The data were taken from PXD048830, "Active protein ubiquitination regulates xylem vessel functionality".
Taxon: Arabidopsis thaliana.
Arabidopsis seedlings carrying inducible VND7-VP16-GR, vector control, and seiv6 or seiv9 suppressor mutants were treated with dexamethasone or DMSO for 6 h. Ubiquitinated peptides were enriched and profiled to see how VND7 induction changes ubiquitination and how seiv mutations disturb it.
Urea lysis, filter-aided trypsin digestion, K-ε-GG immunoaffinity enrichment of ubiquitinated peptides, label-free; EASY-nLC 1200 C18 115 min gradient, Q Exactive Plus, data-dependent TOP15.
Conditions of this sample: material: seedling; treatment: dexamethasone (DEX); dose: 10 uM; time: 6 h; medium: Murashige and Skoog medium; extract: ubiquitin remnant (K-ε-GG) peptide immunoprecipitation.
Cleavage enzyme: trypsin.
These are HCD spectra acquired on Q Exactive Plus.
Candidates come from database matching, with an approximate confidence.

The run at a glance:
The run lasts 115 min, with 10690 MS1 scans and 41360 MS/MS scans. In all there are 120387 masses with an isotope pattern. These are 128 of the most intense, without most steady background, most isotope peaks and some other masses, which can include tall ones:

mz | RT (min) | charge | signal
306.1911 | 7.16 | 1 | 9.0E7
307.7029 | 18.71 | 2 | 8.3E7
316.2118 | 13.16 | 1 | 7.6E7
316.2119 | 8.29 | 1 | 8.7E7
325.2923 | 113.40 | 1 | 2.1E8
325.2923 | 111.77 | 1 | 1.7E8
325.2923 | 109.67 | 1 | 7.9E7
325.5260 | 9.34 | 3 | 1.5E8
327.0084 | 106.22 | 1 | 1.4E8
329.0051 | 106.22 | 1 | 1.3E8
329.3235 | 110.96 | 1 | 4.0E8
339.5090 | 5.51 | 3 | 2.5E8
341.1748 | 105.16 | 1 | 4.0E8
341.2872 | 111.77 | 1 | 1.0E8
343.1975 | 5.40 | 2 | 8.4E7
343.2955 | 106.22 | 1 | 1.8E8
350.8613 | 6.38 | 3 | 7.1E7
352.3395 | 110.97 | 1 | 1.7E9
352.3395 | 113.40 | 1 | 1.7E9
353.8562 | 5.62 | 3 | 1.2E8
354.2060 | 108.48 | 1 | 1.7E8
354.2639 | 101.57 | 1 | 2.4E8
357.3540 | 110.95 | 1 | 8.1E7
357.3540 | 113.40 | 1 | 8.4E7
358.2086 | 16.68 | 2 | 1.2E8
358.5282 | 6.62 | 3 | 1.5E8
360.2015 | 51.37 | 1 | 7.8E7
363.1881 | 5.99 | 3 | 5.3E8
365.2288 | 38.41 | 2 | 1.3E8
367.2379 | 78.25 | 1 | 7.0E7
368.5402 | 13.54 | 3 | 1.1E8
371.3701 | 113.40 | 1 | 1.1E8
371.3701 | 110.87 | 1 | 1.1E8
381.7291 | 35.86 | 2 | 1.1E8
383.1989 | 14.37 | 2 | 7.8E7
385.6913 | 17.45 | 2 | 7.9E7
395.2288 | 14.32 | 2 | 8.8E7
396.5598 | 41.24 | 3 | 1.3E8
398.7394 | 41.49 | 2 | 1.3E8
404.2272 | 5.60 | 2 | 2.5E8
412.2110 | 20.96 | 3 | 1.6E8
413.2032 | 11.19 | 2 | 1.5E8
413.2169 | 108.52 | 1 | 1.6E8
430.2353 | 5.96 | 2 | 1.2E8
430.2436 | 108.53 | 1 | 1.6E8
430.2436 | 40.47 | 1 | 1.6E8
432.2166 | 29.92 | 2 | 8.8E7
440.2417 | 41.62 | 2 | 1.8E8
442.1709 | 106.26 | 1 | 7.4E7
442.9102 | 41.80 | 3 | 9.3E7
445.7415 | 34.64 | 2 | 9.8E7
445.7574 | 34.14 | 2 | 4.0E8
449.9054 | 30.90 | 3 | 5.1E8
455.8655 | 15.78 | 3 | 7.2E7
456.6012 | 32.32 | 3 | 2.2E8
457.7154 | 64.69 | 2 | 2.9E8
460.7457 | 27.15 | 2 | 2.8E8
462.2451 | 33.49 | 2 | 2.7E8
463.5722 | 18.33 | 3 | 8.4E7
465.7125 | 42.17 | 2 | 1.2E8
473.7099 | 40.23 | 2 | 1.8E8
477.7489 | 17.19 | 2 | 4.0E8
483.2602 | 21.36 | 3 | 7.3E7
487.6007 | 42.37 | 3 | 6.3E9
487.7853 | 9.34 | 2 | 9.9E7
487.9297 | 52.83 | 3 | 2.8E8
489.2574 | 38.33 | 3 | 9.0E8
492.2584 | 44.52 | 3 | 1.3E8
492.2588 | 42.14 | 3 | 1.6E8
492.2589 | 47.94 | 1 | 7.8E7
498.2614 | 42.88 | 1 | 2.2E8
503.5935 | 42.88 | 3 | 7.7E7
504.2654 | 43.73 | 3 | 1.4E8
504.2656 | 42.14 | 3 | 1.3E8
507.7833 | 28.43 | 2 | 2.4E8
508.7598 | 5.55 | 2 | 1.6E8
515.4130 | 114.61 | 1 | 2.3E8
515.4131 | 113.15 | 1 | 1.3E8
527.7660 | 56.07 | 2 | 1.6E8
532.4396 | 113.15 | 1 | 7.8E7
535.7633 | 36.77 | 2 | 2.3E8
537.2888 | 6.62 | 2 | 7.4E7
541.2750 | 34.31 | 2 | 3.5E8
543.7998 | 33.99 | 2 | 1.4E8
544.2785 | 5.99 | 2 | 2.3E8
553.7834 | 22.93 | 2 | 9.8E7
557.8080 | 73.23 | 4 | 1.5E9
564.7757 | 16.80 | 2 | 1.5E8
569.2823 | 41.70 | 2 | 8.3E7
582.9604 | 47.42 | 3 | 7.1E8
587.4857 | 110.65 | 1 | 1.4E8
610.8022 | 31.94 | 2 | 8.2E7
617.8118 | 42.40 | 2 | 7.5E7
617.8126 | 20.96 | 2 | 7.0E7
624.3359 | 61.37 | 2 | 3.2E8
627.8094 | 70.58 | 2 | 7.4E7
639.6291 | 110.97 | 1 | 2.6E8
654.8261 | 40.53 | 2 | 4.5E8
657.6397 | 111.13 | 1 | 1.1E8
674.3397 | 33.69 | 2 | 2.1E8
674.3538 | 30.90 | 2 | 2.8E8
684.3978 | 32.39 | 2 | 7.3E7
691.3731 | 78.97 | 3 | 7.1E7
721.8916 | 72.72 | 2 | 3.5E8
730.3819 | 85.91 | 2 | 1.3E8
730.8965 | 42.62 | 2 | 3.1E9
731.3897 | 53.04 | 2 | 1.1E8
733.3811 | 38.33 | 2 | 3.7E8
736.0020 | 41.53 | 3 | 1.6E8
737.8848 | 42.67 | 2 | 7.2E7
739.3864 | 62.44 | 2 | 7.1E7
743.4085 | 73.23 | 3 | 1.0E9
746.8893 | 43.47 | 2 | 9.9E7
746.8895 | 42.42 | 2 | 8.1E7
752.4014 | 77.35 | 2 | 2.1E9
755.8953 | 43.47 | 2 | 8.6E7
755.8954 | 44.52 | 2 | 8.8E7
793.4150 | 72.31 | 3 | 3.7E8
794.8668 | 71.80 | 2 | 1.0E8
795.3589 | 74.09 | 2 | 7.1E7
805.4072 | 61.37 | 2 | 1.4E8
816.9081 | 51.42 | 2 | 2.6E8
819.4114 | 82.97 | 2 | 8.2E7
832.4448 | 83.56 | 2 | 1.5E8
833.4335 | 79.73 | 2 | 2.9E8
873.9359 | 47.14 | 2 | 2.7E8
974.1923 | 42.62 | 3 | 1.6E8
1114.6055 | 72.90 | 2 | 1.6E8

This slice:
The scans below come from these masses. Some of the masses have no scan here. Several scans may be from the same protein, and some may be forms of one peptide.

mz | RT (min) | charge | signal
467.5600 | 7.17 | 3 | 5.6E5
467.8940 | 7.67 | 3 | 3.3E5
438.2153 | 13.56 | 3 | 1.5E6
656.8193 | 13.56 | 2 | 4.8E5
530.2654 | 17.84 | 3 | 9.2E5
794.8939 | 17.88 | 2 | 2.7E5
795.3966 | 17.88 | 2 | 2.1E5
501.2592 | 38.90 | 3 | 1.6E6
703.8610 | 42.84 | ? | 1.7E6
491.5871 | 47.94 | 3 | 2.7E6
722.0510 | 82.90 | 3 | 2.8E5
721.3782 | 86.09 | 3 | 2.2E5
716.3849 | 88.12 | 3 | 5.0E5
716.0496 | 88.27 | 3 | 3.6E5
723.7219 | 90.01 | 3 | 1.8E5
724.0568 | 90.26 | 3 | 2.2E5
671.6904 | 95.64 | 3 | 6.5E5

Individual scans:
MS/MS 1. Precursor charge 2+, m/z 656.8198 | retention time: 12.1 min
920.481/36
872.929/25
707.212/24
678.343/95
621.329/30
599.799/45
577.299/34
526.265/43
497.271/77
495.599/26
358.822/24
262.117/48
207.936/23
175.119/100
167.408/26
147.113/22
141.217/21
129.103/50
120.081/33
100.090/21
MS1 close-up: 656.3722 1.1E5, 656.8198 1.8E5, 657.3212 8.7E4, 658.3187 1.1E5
Likeliest peptide: FNMK[+114.0429]TGSASQK (secure, 99%)
Fragment assignments:
120.081  Imm-F
129.103  y1-H2O
147.113  y1
262.117  b2
526.265  y9^2+
577.299  y6
678.343  y7
920.481  y8

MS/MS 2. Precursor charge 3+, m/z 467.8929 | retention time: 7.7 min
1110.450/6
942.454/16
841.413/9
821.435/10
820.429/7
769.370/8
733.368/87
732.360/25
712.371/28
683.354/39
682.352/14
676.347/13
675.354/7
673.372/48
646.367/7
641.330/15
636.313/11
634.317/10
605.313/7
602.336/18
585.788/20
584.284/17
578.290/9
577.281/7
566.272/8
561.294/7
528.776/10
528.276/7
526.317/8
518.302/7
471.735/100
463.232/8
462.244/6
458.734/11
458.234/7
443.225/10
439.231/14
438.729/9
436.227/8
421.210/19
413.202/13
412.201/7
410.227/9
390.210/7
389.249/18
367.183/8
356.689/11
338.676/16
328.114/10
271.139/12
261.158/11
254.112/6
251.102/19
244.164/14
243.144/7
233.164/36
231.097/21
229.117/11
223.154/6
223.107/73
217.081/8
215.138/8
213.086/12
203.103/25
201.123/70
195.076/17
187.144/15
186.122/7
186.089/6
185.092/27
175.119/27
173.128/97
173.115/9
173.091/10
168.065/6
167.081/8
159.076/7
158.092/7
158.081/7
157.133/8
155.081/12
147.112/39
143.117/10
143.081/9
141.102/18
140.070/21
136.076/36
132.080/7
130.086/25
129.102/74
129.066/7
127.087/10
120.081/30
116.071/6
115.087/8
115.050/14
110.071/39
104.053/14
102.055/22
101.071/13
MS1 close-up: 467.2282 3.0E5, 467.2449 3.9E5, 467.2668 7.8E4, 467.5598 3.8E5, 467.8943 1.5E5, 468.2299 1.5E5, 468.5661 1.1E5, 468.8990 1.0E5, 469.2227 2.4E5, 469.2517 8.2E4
Likeliest peptide: ETDITEADHK[+114.0429]K picked at isotope +1 (secure, 99%)
Fragment assignments:
102.055  a1
110.071  Imm-H
129.102  y1-H2O
130.086  y1-NH3
147.112  y1
203.103  a2
213.086  b2-H2O
231.097  b2
328.114  b3-H2O
356.689  y5^2+
389.249  y2
412.201  y6-H2O^2+
421.210  y6^2+
471.735  y7^2+
528.276  y8^2+
528.776  y8^2+ isotope
577.281  y9-NH3^2+
585.788  y9^2+
636.313  y10^2+
641.330  y4
712.371  y5
841.413  y6
942.454  y7

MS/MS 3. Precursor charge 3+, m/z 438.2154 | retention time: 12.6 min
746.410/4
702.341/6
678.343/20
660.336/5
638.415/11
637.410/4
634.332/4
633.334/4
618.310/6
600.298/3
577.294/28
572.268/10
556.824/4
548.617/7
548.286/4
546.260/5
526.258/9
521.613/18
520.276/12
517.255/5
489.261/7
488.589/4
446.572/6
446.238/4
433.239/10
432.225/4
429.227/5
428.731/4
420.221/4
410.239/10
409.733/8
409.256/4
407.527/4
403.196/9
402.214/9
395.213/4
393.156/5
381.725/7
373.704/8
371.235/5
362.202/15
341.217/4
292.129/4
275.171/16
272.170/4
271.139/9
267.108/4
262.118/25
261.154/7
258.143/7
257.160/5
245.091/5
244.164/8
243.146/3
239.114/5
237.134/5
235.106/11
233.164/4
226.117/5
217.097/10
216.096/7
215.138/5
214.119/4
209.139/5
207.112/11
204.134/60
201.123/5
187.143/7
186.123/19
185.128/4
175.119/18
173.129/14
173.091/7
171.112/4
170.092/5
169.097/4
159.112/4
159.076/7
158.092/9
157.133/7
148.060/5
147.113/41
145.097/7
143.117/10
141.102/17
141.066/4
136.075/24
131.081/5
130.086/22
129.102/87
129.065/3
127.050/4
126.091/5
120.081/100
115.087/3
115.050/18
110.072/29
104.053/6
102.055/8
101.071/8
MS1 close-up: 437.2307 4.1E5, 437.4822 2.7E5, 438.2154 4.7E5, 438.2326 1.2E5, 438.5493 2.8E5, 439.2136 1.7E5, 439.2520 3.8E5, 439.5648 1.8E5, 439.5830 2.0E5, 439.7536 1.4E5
The same neutral mass as scan 1, in a different charge state and at about the same time. The peaks in common include that scan's b2, y1, y6, y7 and y9^2+.
Likeliest peptide: FNMK[+114.0429]TGSASQK (secure, 99%)
Fragment assignments:
101.071  Imm-Q
104.053  Imm-M
120.081  Imm-F
129.102  y1-H2O
130.086  y1-NH3
147.113  y1
173.091  y3-NH3^2+
216.096  internal-GSA
245.091  b2-NH3
257.160  y2-H2O
258.143  y2-NH3
262.118  b2
275.171  y2
362.202  y3
393.156  b3
433.239  y4
517.255  y9-H2O^2+
520.276  y5
526.258  y9^2+
577.294  y6
660.336  y7-H2O
678.343  y7

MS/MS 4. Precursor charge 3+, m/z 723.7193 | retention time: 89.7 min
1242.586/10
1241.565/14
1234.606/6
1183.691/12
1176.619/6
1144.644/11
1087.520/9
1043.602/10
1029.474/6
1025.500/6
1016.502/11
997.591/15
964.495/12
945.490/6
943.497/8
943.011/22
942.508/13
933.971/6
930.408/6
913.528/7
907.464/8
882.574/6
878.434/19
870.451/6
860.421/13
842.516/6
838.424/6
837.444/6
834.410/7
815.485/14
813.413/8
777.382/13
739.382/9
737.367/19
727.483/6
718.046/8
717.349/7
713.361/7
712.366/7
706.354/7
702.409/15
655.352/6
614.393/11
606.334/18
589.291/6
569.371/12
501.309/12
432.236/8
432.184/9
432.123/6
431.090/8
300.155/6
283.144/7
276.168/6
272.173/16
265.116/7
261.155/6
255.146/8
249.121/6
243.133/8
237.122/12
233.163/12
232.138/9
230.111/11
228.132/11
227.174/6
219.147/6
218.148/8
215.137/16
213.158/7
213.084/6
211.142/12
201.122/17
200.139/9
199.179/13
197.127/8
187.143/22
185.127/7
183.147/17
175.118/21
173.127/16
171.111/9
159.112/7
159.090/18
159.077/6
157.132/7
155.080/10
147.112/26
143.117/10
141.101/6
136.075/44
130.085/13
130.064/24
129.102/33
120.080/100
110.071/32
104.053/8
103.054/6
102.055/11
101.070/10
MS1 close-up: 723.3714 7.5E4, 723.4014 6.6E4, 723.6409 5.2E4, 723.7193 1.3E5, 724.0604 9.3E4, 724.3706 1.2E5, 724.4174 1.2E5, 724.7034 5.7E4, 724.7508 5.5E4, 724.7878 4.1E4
Likeliest peptide: RVDFSTATFTDILK[+114.0429]ELAK (probable, 90%)
Fragment assignments:
102.055  Imm-E
120.080  b2-NH3^2+
129.102  y1-H2O
130.085  y1-NH3
147.112  y1
200.139  y2-H2O
201.122  y2-NH3
218.148  y2
702.409  y5
706.354  b6
718.046  prec-NH3^3+
777.382  b7
815.485  y6
860.421  b8-H2O
878.434  b8
1025.500  b9
1043.602  y8
1144.644  y9
1241.565  b11

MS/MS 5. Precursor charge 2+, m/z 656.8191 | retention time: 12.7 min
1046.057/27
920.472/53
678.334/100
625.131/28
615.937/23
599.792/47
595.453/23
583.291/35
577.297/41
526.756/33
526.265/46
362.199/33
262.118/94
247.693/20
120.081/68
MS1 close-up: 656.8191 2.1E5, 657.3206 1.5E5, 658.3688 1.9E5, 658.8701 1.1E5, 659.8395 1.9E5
The same neutral mass as scan 3, at another charge and at about the same time. Shared peaks include scan 3's b2, y3, y6, y7 and y9^2+.
Likeliest peptide: FNMK[+114.0429]TGSASQK (secure, 99%)
Fragment assignments:
120.081  Imm-F
262.118  b2
362.199  y3
526.265  y9^2+
577.297  y6
583.291  y10^2+
678.334  y7
920.472  y8

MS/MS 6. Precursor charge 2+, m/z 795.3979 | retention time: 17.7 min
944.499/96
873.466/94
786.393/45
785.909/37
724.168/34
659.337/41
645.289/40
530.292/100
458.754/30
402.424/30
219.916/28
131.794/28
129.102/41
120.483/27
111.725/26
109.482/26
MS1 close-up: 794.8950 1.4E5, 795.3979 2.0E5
Likeliest peptide: GEDTK[+114.0429]ATIEPTANK picked at isotope +1 (probable, 90%)
Fragment assignments:
129.102  y1-H2O
530.292  y5
645.289  b5
659.337  y6
786.393  prec-NH3^2+
873.466  y8
944.499  y9

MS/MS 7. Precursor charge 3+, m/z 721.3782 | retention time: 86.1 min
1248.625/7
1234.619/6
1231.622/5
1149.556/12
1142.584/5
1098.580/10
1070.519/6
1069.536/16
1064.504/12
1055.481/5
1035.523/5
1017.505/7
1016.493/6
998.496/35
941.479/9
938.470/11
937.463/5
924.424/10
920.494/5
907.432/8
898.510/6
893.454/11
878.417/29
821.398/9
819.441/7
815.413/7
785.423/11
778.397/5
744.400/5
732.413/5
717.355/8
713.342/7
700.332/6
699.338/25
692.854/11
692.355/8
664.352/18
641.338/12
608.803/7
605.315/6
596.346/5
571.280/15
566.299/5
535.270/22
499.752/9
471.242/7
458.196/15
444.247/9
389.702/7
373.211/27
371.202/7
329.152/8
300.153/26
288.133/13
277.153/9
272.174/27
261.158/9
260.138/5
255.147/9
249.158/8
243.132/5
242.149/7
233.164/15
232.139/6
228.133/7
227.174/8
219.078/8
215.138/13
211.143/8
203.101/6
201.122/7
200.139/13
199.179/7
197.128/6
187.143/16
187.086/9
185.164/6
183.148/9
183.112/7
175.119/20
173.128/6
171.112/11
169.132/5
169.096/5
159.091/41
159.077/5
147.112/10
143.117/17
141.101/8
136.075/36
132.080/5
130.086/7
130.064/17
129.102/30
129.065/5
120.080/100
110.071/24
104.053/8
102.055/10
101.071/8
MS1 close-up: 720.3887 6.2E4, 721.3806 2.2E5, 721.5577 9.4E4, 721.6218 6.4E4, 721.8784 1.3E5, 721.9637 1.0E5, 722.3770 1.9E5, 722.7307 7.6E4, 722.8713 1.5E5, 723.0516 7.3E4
Likeliest peptide: GIAM[+15.9949]LEALVVNDTSAMK[+114.0429]LR (probable, 90%)
Fragment assignments:
102.055  Imm-E
104.053  Imm-M
143.117  a2
171.112  b2
175.119  y1
242.149  b3
732.413  y5
815.413  b8
819.441  y6
920.494  y7
1017.505  y8-H2O
1035.523  y8
1149.556  y9
1231.622  y10-NH3
1248.625  y10

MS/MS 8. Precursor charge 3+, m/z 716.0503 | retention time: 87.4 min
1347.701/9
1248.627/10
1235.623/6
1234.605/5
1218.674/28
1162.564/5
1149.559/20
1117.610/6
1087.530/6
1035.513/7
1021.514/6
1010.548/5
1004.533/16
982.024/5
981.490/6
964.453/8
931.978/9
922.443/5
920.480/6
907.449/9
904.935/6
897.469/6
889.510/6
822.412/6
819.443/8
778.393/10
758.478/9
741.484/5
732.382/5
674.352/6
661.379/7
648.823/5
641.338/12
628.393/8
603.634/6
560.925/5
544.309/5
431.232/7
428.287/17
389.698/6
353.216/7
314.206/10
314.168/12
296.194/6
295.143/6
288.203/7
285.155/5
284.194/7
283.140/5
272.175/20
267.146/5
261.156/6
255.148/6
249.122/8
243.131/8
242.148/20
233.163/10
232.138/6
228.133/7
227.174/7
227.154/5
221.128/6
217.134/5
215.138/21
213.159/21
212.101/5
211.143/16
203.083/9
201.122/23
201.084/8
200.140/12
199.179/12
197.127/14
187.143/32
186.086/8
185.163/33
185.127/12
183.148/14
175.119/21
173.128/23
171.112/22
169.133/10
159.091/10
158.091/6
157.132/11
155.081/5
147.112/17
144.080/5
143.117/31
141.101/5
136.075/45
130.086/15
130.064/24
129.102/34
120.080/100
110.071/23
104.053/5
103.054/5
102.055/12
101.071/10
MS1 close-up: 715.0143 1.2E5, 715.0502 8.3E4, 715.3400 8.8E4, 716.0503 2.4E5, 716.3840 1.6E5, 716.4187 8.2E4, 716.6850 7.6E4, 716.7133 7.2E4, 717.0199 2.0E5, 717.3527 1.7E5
Against scan 7, this peptide measures about 15.98 Da lighter. The peaks in common include scan 7's b2, b3, y1, y6, y7, y8, y9 and y10.
Likeliest peptide: GIAMLEALVVNDTSAMK[+114.0429]LR (secure, 99%)
Fragment assignments:
102.055  Imm-E
104.053  Imm-M
143.117  a2
158.091  y1-NH3
171.112  b2
175.119  y1
242.148  b3
288.203  y2
661.379  y4
674.352  y11^2+
819.443  y6
822.412  y14-NH3^2+
920.480  y7
1035.513  y8
1149.559  y9
1248.627  y10
1347.701  y11

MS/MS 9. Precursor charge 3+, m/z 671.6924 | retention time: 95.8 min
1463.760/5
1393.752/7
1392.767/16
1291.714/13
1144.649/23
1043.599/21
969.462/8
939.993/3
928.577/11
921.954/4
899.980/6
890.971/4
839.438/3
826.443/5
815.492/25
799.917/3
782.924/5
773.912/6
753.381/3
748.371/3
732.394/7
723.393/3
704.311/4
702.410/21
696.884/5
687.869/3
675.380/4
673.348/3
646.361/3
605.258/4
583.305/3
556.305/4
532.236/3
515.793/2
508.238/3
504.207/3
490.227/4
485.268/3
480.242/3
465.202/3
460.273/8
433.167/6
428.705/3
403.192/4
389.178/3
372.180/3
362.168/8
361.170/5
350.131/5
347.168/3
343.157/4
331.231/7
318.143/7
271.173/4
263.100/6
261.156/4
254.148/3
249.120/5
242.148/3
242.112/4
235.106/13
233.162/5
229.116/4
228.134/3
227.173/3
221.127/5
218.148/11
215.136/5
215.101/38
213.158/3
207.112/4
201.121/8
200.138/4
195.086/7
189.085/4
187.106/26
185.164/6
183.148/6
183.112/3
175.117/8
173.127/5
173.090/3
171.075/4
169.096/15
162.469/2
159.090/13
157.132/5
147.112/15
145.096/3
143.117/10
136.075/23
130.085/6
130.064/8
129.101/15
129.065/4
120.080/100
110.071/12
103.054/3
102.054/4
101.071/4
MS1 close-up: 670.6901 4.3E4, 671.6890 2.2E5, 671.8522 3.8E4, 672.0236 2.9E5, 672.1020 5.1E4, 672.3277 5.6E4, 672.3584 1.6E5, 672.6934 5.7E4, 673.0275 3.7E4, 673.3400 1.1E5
Compared with scan 4, this peptide measures about 156.08 Da lighter. Shared peaks include scan 4's y1, y2, y5, y6, y8 and y9.
Likeliest peptide: VDFSTATFTDILK[+114.0429]ELAK (secure, 99%)
Fragment assignments:
102.054  Imm-E
120.080  Imm-F
129.101  y1-H2O
130.085  y1-NH3
145.096  internal-TA-CO
147.112  y1
171.075  internal-ST-H2O
173.090  internal-TA
187.106  a2
189.085  internal-ST
200.138  y2-H2O
201.121  y2-NH3
207.112  internal-FS-CO
215.101  b2
218.148  y2
221.127  internal-TF-CO
227.173  internal-IL
229.116  internal-DI
235.106  internal-FS
249.120  internal-TF
263.100  internal-DF
331.231  y3
350.131  internal-DFS
361.170  internal-STAT
362.168  b3
460.273  y4
485.268  internal-LK[+114.0429]E
532.236  b5-H2O
556.305  internal-K[+114.0429]ELA
646.361  y10^2+
696.884  y11^2+
702.410  y5
723.393  y12-H2O^2+
782.924  y13^2+
815.492  y6
826.443  y14^2+
890.971  y15-H2O^2+
899.980  y15^2+
928.577  y7
1043.599  y8
1144.649  y9
1291.714  y10
1392.767  y11

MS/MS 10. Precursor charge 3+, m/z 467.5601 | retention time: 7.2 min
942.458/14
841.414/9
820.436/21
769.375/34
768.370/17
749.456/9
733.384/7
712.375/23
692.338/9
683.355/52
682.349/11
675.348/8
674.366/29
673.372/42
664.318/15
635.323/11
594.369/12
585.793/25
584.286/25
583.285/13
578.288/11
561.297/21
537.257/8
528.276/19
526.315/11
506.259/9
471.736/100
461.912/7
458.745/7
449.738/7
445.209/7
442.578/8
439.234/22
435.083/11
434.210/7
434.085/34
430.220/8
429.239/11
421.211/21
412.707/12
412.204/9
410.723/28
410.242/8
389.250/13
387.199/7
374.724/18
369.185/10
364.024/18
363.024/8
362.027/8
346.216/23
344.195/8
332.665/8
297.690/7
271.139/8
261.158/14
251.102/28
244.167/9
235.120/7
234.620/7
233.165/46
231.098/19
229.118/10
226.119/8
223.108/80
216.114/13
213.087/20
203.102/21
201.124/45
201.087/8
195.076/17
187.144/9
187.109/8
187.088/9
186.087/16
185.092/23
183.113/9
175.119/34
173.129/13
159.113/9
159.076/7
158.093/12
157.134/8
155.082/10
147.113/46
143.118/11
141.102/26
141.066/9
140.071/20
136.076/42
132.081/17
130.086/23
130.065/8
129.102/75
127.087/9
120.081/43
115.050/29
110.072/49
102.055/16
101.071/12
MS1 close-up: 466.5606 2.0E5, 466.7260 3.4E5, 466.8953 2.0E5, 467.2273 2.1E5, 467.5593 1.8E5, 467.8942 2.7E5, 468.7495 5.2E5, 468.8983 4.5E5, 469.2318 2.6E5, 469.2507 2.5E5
Likeliest peptide: ETDITEADHK[+114.0429]K (secure, 99%)
Fragment assignments:
102.055  a1
110.072  Imm-H
129.102  y1-H2O
130.086  y1-NH3
147.113  y1
203.102  a2
213.087  b2-H2O
231.098  b2
389.250  y2
412.204  y6-H2O^2+
421.211  y6^2+
471.736  y7^2+
526.315  y3
528.276  y8^2+
585.793  y9^2+
712.375  y5
841.414  y6
942.458  y7

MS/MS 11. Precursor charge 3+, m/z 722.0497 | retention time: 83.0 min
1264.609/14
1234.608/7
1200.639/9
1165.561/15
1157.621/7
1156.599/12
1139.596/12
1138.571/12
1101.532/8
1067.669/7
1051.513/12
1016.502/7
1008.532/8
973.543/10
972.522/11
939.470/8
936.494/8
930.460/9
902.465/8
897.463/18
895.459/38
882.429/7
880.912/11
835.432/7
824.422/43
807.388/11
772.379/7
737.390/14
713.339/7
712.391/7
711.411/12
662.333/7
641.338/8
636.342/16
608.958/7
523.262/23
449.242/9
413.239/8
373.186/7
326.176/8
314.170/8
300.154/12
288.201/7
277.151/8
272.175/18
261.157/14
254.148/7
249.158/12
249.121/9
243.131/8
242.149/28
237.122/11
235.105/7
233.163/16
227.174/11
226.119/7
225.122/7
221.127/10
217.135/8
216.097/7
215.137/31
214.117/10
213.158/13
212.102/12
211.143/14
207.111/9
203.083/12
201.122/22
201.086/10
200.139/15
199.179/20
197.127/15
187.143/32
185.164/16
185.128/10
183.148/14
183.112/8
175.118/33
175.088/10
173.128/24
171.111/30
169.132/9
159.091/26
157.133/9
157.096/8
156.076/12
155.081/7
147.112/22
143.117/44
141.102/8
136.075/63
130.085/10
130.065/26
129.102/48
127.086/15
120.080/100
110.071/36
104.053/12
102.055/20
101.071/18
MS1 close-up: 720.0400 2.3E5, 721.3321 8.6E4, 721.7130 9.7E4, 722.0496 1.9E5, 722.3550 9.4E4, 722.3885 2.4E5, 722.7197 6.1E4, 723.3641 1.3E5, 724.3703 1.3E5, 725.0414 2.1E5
Likeliest peptide: GIAMLEALVVNDTSAM[+15.9949]K[+114.0429]LR picked at isotope +2 (probable, 90%)
Fragment assignments:
102.055  Imm-E
104.053  Imm-M
143.117  a2
171.111  b2
175.118  y1
242.149  b3
288.201  y2
373.186  b4
835.432  y6
895.459  y15^2+
936.494  y7
1051.513  y8
1165.561  y9
1264.609  y10
Looks chimeric with: LTHLFVATESGLASTLFNSR (3+), giving b2 215.137, y4 523.262, y5 636.342, b6 711.411, y6 737.390, y7 824.422, b11 1156.599

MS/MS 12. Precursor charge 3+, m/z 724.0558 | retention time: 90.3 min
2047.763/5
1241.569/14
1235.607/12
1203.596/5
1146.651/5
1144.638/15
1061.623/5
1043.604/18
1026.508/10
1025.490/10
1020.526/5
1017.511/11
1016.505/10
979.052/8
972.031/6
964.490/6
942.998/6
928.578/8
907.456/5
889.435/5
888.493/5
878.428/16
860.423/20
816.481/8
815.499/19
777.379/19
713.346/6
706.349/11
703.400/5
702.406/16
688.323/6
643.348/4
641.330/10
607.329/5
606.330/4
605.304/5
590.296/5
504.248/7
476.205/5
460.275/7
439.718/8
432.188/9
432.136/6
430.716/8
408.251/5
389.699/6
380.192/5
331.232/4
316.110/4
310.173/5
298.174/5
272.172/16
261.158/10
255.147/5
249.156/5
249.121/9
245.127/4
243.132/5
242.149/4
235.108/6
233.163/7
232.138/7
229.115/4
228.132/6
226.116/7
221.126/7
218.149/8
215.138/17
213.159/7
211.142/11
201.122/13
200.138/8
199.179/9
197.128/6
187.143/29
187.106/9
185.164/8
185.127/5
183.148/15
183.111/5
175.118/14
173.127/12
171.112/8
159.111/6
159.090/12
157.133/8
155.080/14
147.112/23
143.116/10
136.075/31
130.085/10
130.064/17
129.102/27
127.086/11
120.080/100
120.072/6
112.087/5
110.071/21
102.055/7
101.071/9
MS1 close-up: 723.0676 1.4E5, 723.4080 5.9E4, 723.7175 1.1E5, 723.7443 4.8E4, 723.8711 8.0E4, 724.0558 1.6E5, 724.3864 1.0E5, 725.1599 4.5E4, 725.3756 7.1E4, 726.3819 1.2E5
Likeliest peptide: RVDFSTATFTDILK[+114.0429]ELAK picked at isotope +1 (secure, 99%)
Fragment assignments:
102.055  Imm-E
112.087  Imm-R-NH3
120.080  b2-NH3^2+
129.102  y1-H2O
130.085  y1-NH3
147.112  y1
200.138  y2-H2O
201.122  y2-NH3
218.149  y2
331.232  y3
380.192  b7-H2O^2+
408.251  y6^2+
430.716  b8-H2O^2+
439.718  b8^2+
460.275  y4
504.248  b9-H2O^2+
605.304  b5
688.323  b6-H2O
702.406  y5
706.349  b6
777.379  b7
815.499  y6
860.423  b8-H2O
878.428  b8
928.578  y7
1025.490  b9
1043.604  y8
1144.638  y9
1241.569  b11

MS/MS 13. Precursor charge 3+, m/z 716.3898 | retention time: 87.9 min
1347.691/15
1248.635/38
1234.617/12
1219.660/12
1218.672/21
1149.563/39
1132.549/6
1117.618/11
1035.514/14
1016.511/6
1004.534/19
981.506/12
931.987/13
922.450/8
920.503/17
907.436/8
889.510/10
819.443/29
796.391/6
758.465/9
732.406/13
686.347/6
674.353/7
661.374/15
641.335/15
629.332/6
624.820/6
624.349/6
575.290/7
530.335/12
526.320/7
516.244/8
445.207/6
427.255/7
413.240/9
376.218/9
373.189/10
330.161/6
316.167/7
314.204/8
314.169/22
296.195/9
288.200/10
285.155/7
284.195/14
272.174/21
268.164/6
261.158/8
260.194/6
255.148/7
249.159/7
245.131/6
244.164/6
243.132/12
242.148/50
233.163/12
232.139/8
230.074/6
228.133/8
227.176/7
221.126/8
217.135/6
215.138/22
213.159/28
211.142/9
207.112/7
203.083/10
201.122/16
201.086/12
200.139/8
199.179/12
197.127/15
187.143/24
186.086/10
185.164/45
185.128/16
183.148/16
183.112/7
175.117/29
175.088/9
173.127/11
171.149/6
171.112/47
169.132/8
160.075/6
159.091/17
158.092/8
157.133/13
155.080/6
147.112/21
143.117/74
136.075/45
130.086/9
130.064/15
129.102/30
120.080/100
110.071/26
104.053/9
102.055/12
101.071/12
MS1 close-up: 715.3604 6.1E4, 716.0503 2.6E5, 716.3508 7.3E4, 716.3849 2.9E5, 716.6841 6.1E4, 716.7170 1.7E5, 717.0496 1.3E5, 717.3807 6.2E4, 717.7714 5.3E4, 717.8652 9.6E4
Likeliest peptide: GIAMLEALVVNDTSAMK[+114.0429]LR picked at isotope +1 (probable, 90%)
Fragment assignments:
102.055  Imm-E
104.053  Imm-M
143.117  a2
158.092  y1-NH3
171.112  b2
175.117  y1
242.148  b3
284.195  internal-ALV
288.200  y2
314.169  internal-LEA
316.167  internal-IAM
373.189  b4
427.255  internal-LEAL
445.207  internal-AMLE
530.335  y3
575.290  y9^2+
624.820  y10^2+
661.374  y4
674.353  y11^2+
686.347  b7
732.406  y5
819.443  y6
920.503  y7
1035.514  y8
1132.549  y9-NH3
1149.563  y9
1248.635  y10
1347.691  y11

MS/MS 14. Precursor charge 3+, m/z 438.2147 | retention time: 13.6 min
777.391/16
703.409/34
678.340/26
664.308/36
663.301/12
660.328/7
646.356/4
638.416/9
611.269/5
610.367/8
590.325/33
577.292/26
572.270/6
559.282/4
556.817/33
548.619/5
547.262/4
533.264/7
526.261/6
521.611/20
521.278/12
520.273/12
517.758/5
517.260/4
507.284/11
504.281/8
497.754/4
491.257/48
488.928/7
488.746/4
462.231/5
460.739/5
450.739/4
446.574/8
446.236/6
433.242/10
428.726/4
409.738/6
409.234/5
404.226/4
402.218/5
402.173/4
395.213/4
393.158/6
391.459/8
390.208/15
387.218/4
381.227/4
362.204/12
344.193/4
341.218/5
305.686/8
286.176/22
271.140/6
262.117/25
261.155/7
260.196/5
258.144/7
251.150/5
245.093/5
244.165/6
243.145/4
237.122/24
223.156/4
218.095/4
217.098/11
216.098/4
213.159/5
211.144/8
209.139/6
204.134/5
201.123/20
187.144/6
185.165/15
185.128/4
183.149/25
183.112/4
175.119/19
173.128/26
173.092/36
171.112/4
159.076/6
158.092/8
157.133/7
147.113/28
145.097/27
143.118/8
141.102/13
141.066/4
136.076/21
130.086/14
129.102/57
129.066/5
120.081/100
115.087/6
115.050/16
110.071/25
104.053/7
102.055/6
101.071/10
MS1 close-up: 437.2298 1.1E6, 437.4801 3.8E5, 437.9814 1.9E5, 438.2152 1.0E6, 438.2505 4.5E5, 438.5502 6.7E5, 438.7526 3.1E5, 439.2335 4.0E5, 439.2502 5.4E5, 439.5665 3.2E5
The same neutral mass as scan 5, in a different charge state. The peaks in common include scan 5's b2, y3, y6, y7 and y9^2+.
Likeliest peptide: FNMK[+114.0429]TGSASQK (secure, 99%)
Fragment assignments:
101.071  Imm-Q
104.053  Imm-M
120.081  Imm-F
129.102  y1-H2O
130.086  y1-NH3
147.113  y1
173.092  y3-NH3^2+
216.098  internal-GSA
245.093  b2-NH3
258.144  y2-NH3
262.117  b2
344.193  y3-H2O
362.204  y3
393.158  b3
433.242  y4
460.739  y8^2+
517.260  y9-H2O^2+
520.273  y5
526.261  y9^2+
559.282  y6-H2O
577.292  y6
660.328  y7-H2O
678.340  y7

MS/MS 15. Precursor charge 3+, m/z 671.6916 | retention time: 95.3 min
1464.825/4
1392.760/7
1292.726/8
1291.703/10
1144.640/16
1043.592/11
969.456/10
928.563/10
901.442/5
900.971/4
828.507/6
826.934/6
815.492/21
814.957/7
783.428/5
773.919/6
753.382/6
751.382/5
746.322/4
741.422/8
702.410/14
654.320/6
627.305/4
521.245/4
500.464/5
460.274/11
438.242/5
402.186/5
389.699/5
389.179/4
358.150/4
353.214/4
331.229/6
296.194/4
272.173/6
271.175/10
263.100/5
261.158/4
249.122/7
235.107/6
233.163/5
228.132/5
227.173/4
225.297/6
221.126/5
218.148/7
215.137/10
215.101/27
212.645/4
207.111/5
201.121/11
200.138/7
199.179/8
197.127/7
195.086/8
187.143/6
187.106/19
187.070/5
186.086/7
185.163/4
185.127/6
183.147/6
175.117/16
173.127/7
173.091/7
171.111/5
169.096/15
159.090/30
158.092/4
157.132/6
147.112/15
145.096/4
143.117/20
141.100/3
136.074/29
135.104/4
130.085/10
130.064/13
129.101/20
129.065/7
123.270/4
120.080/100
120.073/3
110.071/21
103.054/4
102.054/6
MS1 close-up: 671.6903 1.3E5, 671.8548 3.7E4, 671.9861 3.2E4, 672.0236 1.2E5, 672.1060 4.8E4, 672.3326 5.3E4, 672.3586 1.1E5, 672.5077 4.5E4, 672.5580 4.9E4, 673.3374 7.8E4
Same precursor as scan 9. The peaks in common include scan 9's y4, y5, y6, y7, y8, y9, y10 and y11.
Likeliest peptide: VDFSTATFTDILK[+114.0429]ELAK (secure, 99%)
Fragment assignments:
102.054  Imm-E
120.080  Imm-F
129.101  y1-H2O
130.085  y1-NH3
147.112  y1
187.106  a2
200.138  y2-H2O
201.121  y2-NH3
215.101  b2
218.148  y2
331.229  y3
460.274  y4
702.410  y5
773.919  y13-H2O^2+
815.492  y6
928.563  y7
1043.592  y8
1144.640  y9
1291.703  y10
1392.760  y11

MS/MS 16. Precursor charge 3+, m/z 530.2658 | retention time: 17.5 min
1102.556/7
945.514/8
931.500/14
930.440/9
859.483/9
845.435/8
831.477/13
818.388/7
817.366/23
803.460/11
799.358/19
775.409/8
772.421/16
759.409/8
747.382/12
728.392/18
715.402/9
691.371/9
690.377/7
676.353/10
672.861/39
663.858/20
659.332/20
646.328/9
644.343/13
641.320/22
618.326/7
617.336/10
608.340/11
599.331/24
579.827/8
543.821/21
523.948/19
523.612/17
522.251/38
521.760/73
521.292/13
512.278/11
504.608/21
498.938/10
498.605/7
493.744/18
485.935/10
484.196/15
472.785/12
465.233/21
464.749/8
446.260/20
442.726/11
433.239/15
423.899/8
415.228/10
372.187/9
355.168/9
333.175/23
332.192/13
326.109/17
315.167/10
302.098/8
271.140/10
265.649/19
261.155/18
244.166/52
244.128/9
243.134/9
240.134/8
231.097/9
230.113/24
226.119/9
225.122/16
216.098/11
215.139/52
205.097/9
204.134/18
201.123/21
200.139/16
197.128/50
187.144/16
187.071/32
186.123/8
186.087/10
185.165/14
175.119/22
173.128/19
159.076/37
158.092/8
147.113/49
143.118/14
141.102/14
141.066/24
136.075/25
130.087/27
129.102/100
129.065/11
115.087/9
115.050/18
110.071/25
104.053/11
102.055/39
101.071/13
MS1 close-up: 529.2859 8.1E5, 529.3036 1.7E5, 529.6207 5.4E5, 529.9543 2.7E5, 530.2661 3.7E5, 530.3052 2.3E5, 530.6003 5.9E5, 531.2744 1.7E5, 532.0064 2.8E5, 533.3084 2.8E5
Likeliest peptide: GEDTK[+114.0429]ATIEPTANK (secure, 99%)
Fragment assignments:
102.055  Imm-E
129.102  y1-H2O
130.087  y1-NH3
147.113  y1
159.076  a2
187.071  b2
244.128  y2-NH3
261.155  y2
265.649  y5^2+
302.098  b3
315.167  y3-NH3
332.192  y3
415.228  y4-H2O
433.239  y4
512.278  y5-H2O
641.320  y6-H2O
644.343  y11^2+
659.332  y6
772.421  y7
799.358  b7-H2O
817.366  b7
930.440  b8

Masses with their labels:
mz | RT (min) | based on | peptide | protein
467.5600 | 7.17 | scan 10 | ETDITEADHK[+114.0429]K | DEK3
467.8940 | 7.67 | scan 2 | ETDITEADHK[+114.0429]K picked at isotope +1 | DEK3
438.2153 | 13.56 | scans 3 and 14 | FNMK[+114.0429]TGSASQK | CCD1
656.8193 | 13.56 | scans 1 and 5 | FNMK[+114.0429]TGSASQK | CCD1
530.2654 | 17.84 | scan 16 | GEDTK[+114.0429]ATIEPTANK | DEK3
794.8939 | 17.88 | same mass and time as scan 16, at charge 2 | GEDTK[+114.0429]ATIEPTANK | DEK3
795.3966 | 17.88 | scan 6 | GEDTK[+114.0429]ATIEPTANK picked at isotope +1 | DEK3
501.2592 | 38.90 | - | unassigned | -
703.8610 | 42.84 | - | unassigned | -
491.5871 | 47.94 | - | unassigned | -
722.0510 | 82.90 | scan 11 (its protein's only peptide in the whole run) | GIAMLEALVVNDTSAM[+15.9949]K[+114.0429]LR picked at isotope +2 | FIS1B (rests on one peptide)
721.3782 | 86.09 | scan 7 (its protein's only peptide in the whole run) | GIAM[+15.9949]LEALVVNDTSAMK[+114.0429]LR | FIS1B (rests on one peptide)
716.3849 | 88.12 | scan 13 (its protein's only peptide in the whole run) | GIAMLEALVVNDTSAMK[+114.0429]LR picked at isotope +1 | FIS1B (rests on one peptide)
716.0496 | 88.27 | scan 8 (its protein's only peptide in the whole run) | GIAMLEALVVNDTSAMK[+114.0429]LR | FIS1B (rests on one peptide)
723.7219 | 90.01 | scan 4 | RVDFSTATFTDILK[+114.0429]ELAK | DEK3
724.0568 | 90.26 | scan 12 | RVDFSTATFTDILK[+114.0429]ELAK picked at isotope +1 | DEK3
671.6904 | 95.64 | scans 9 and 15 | VDFSTATFTDILK[+114.0429]ELAK | DEK3

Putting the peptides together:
- Scans 2, 4, 6, 9, 10, 12, 15 and 16: 4 peptides of DEK domain-containing chromatin-associated protein 3 (DEK3, Q9SUA1). These scans cover residues 2-15, 147-157 and 692-709 of its 763 residues.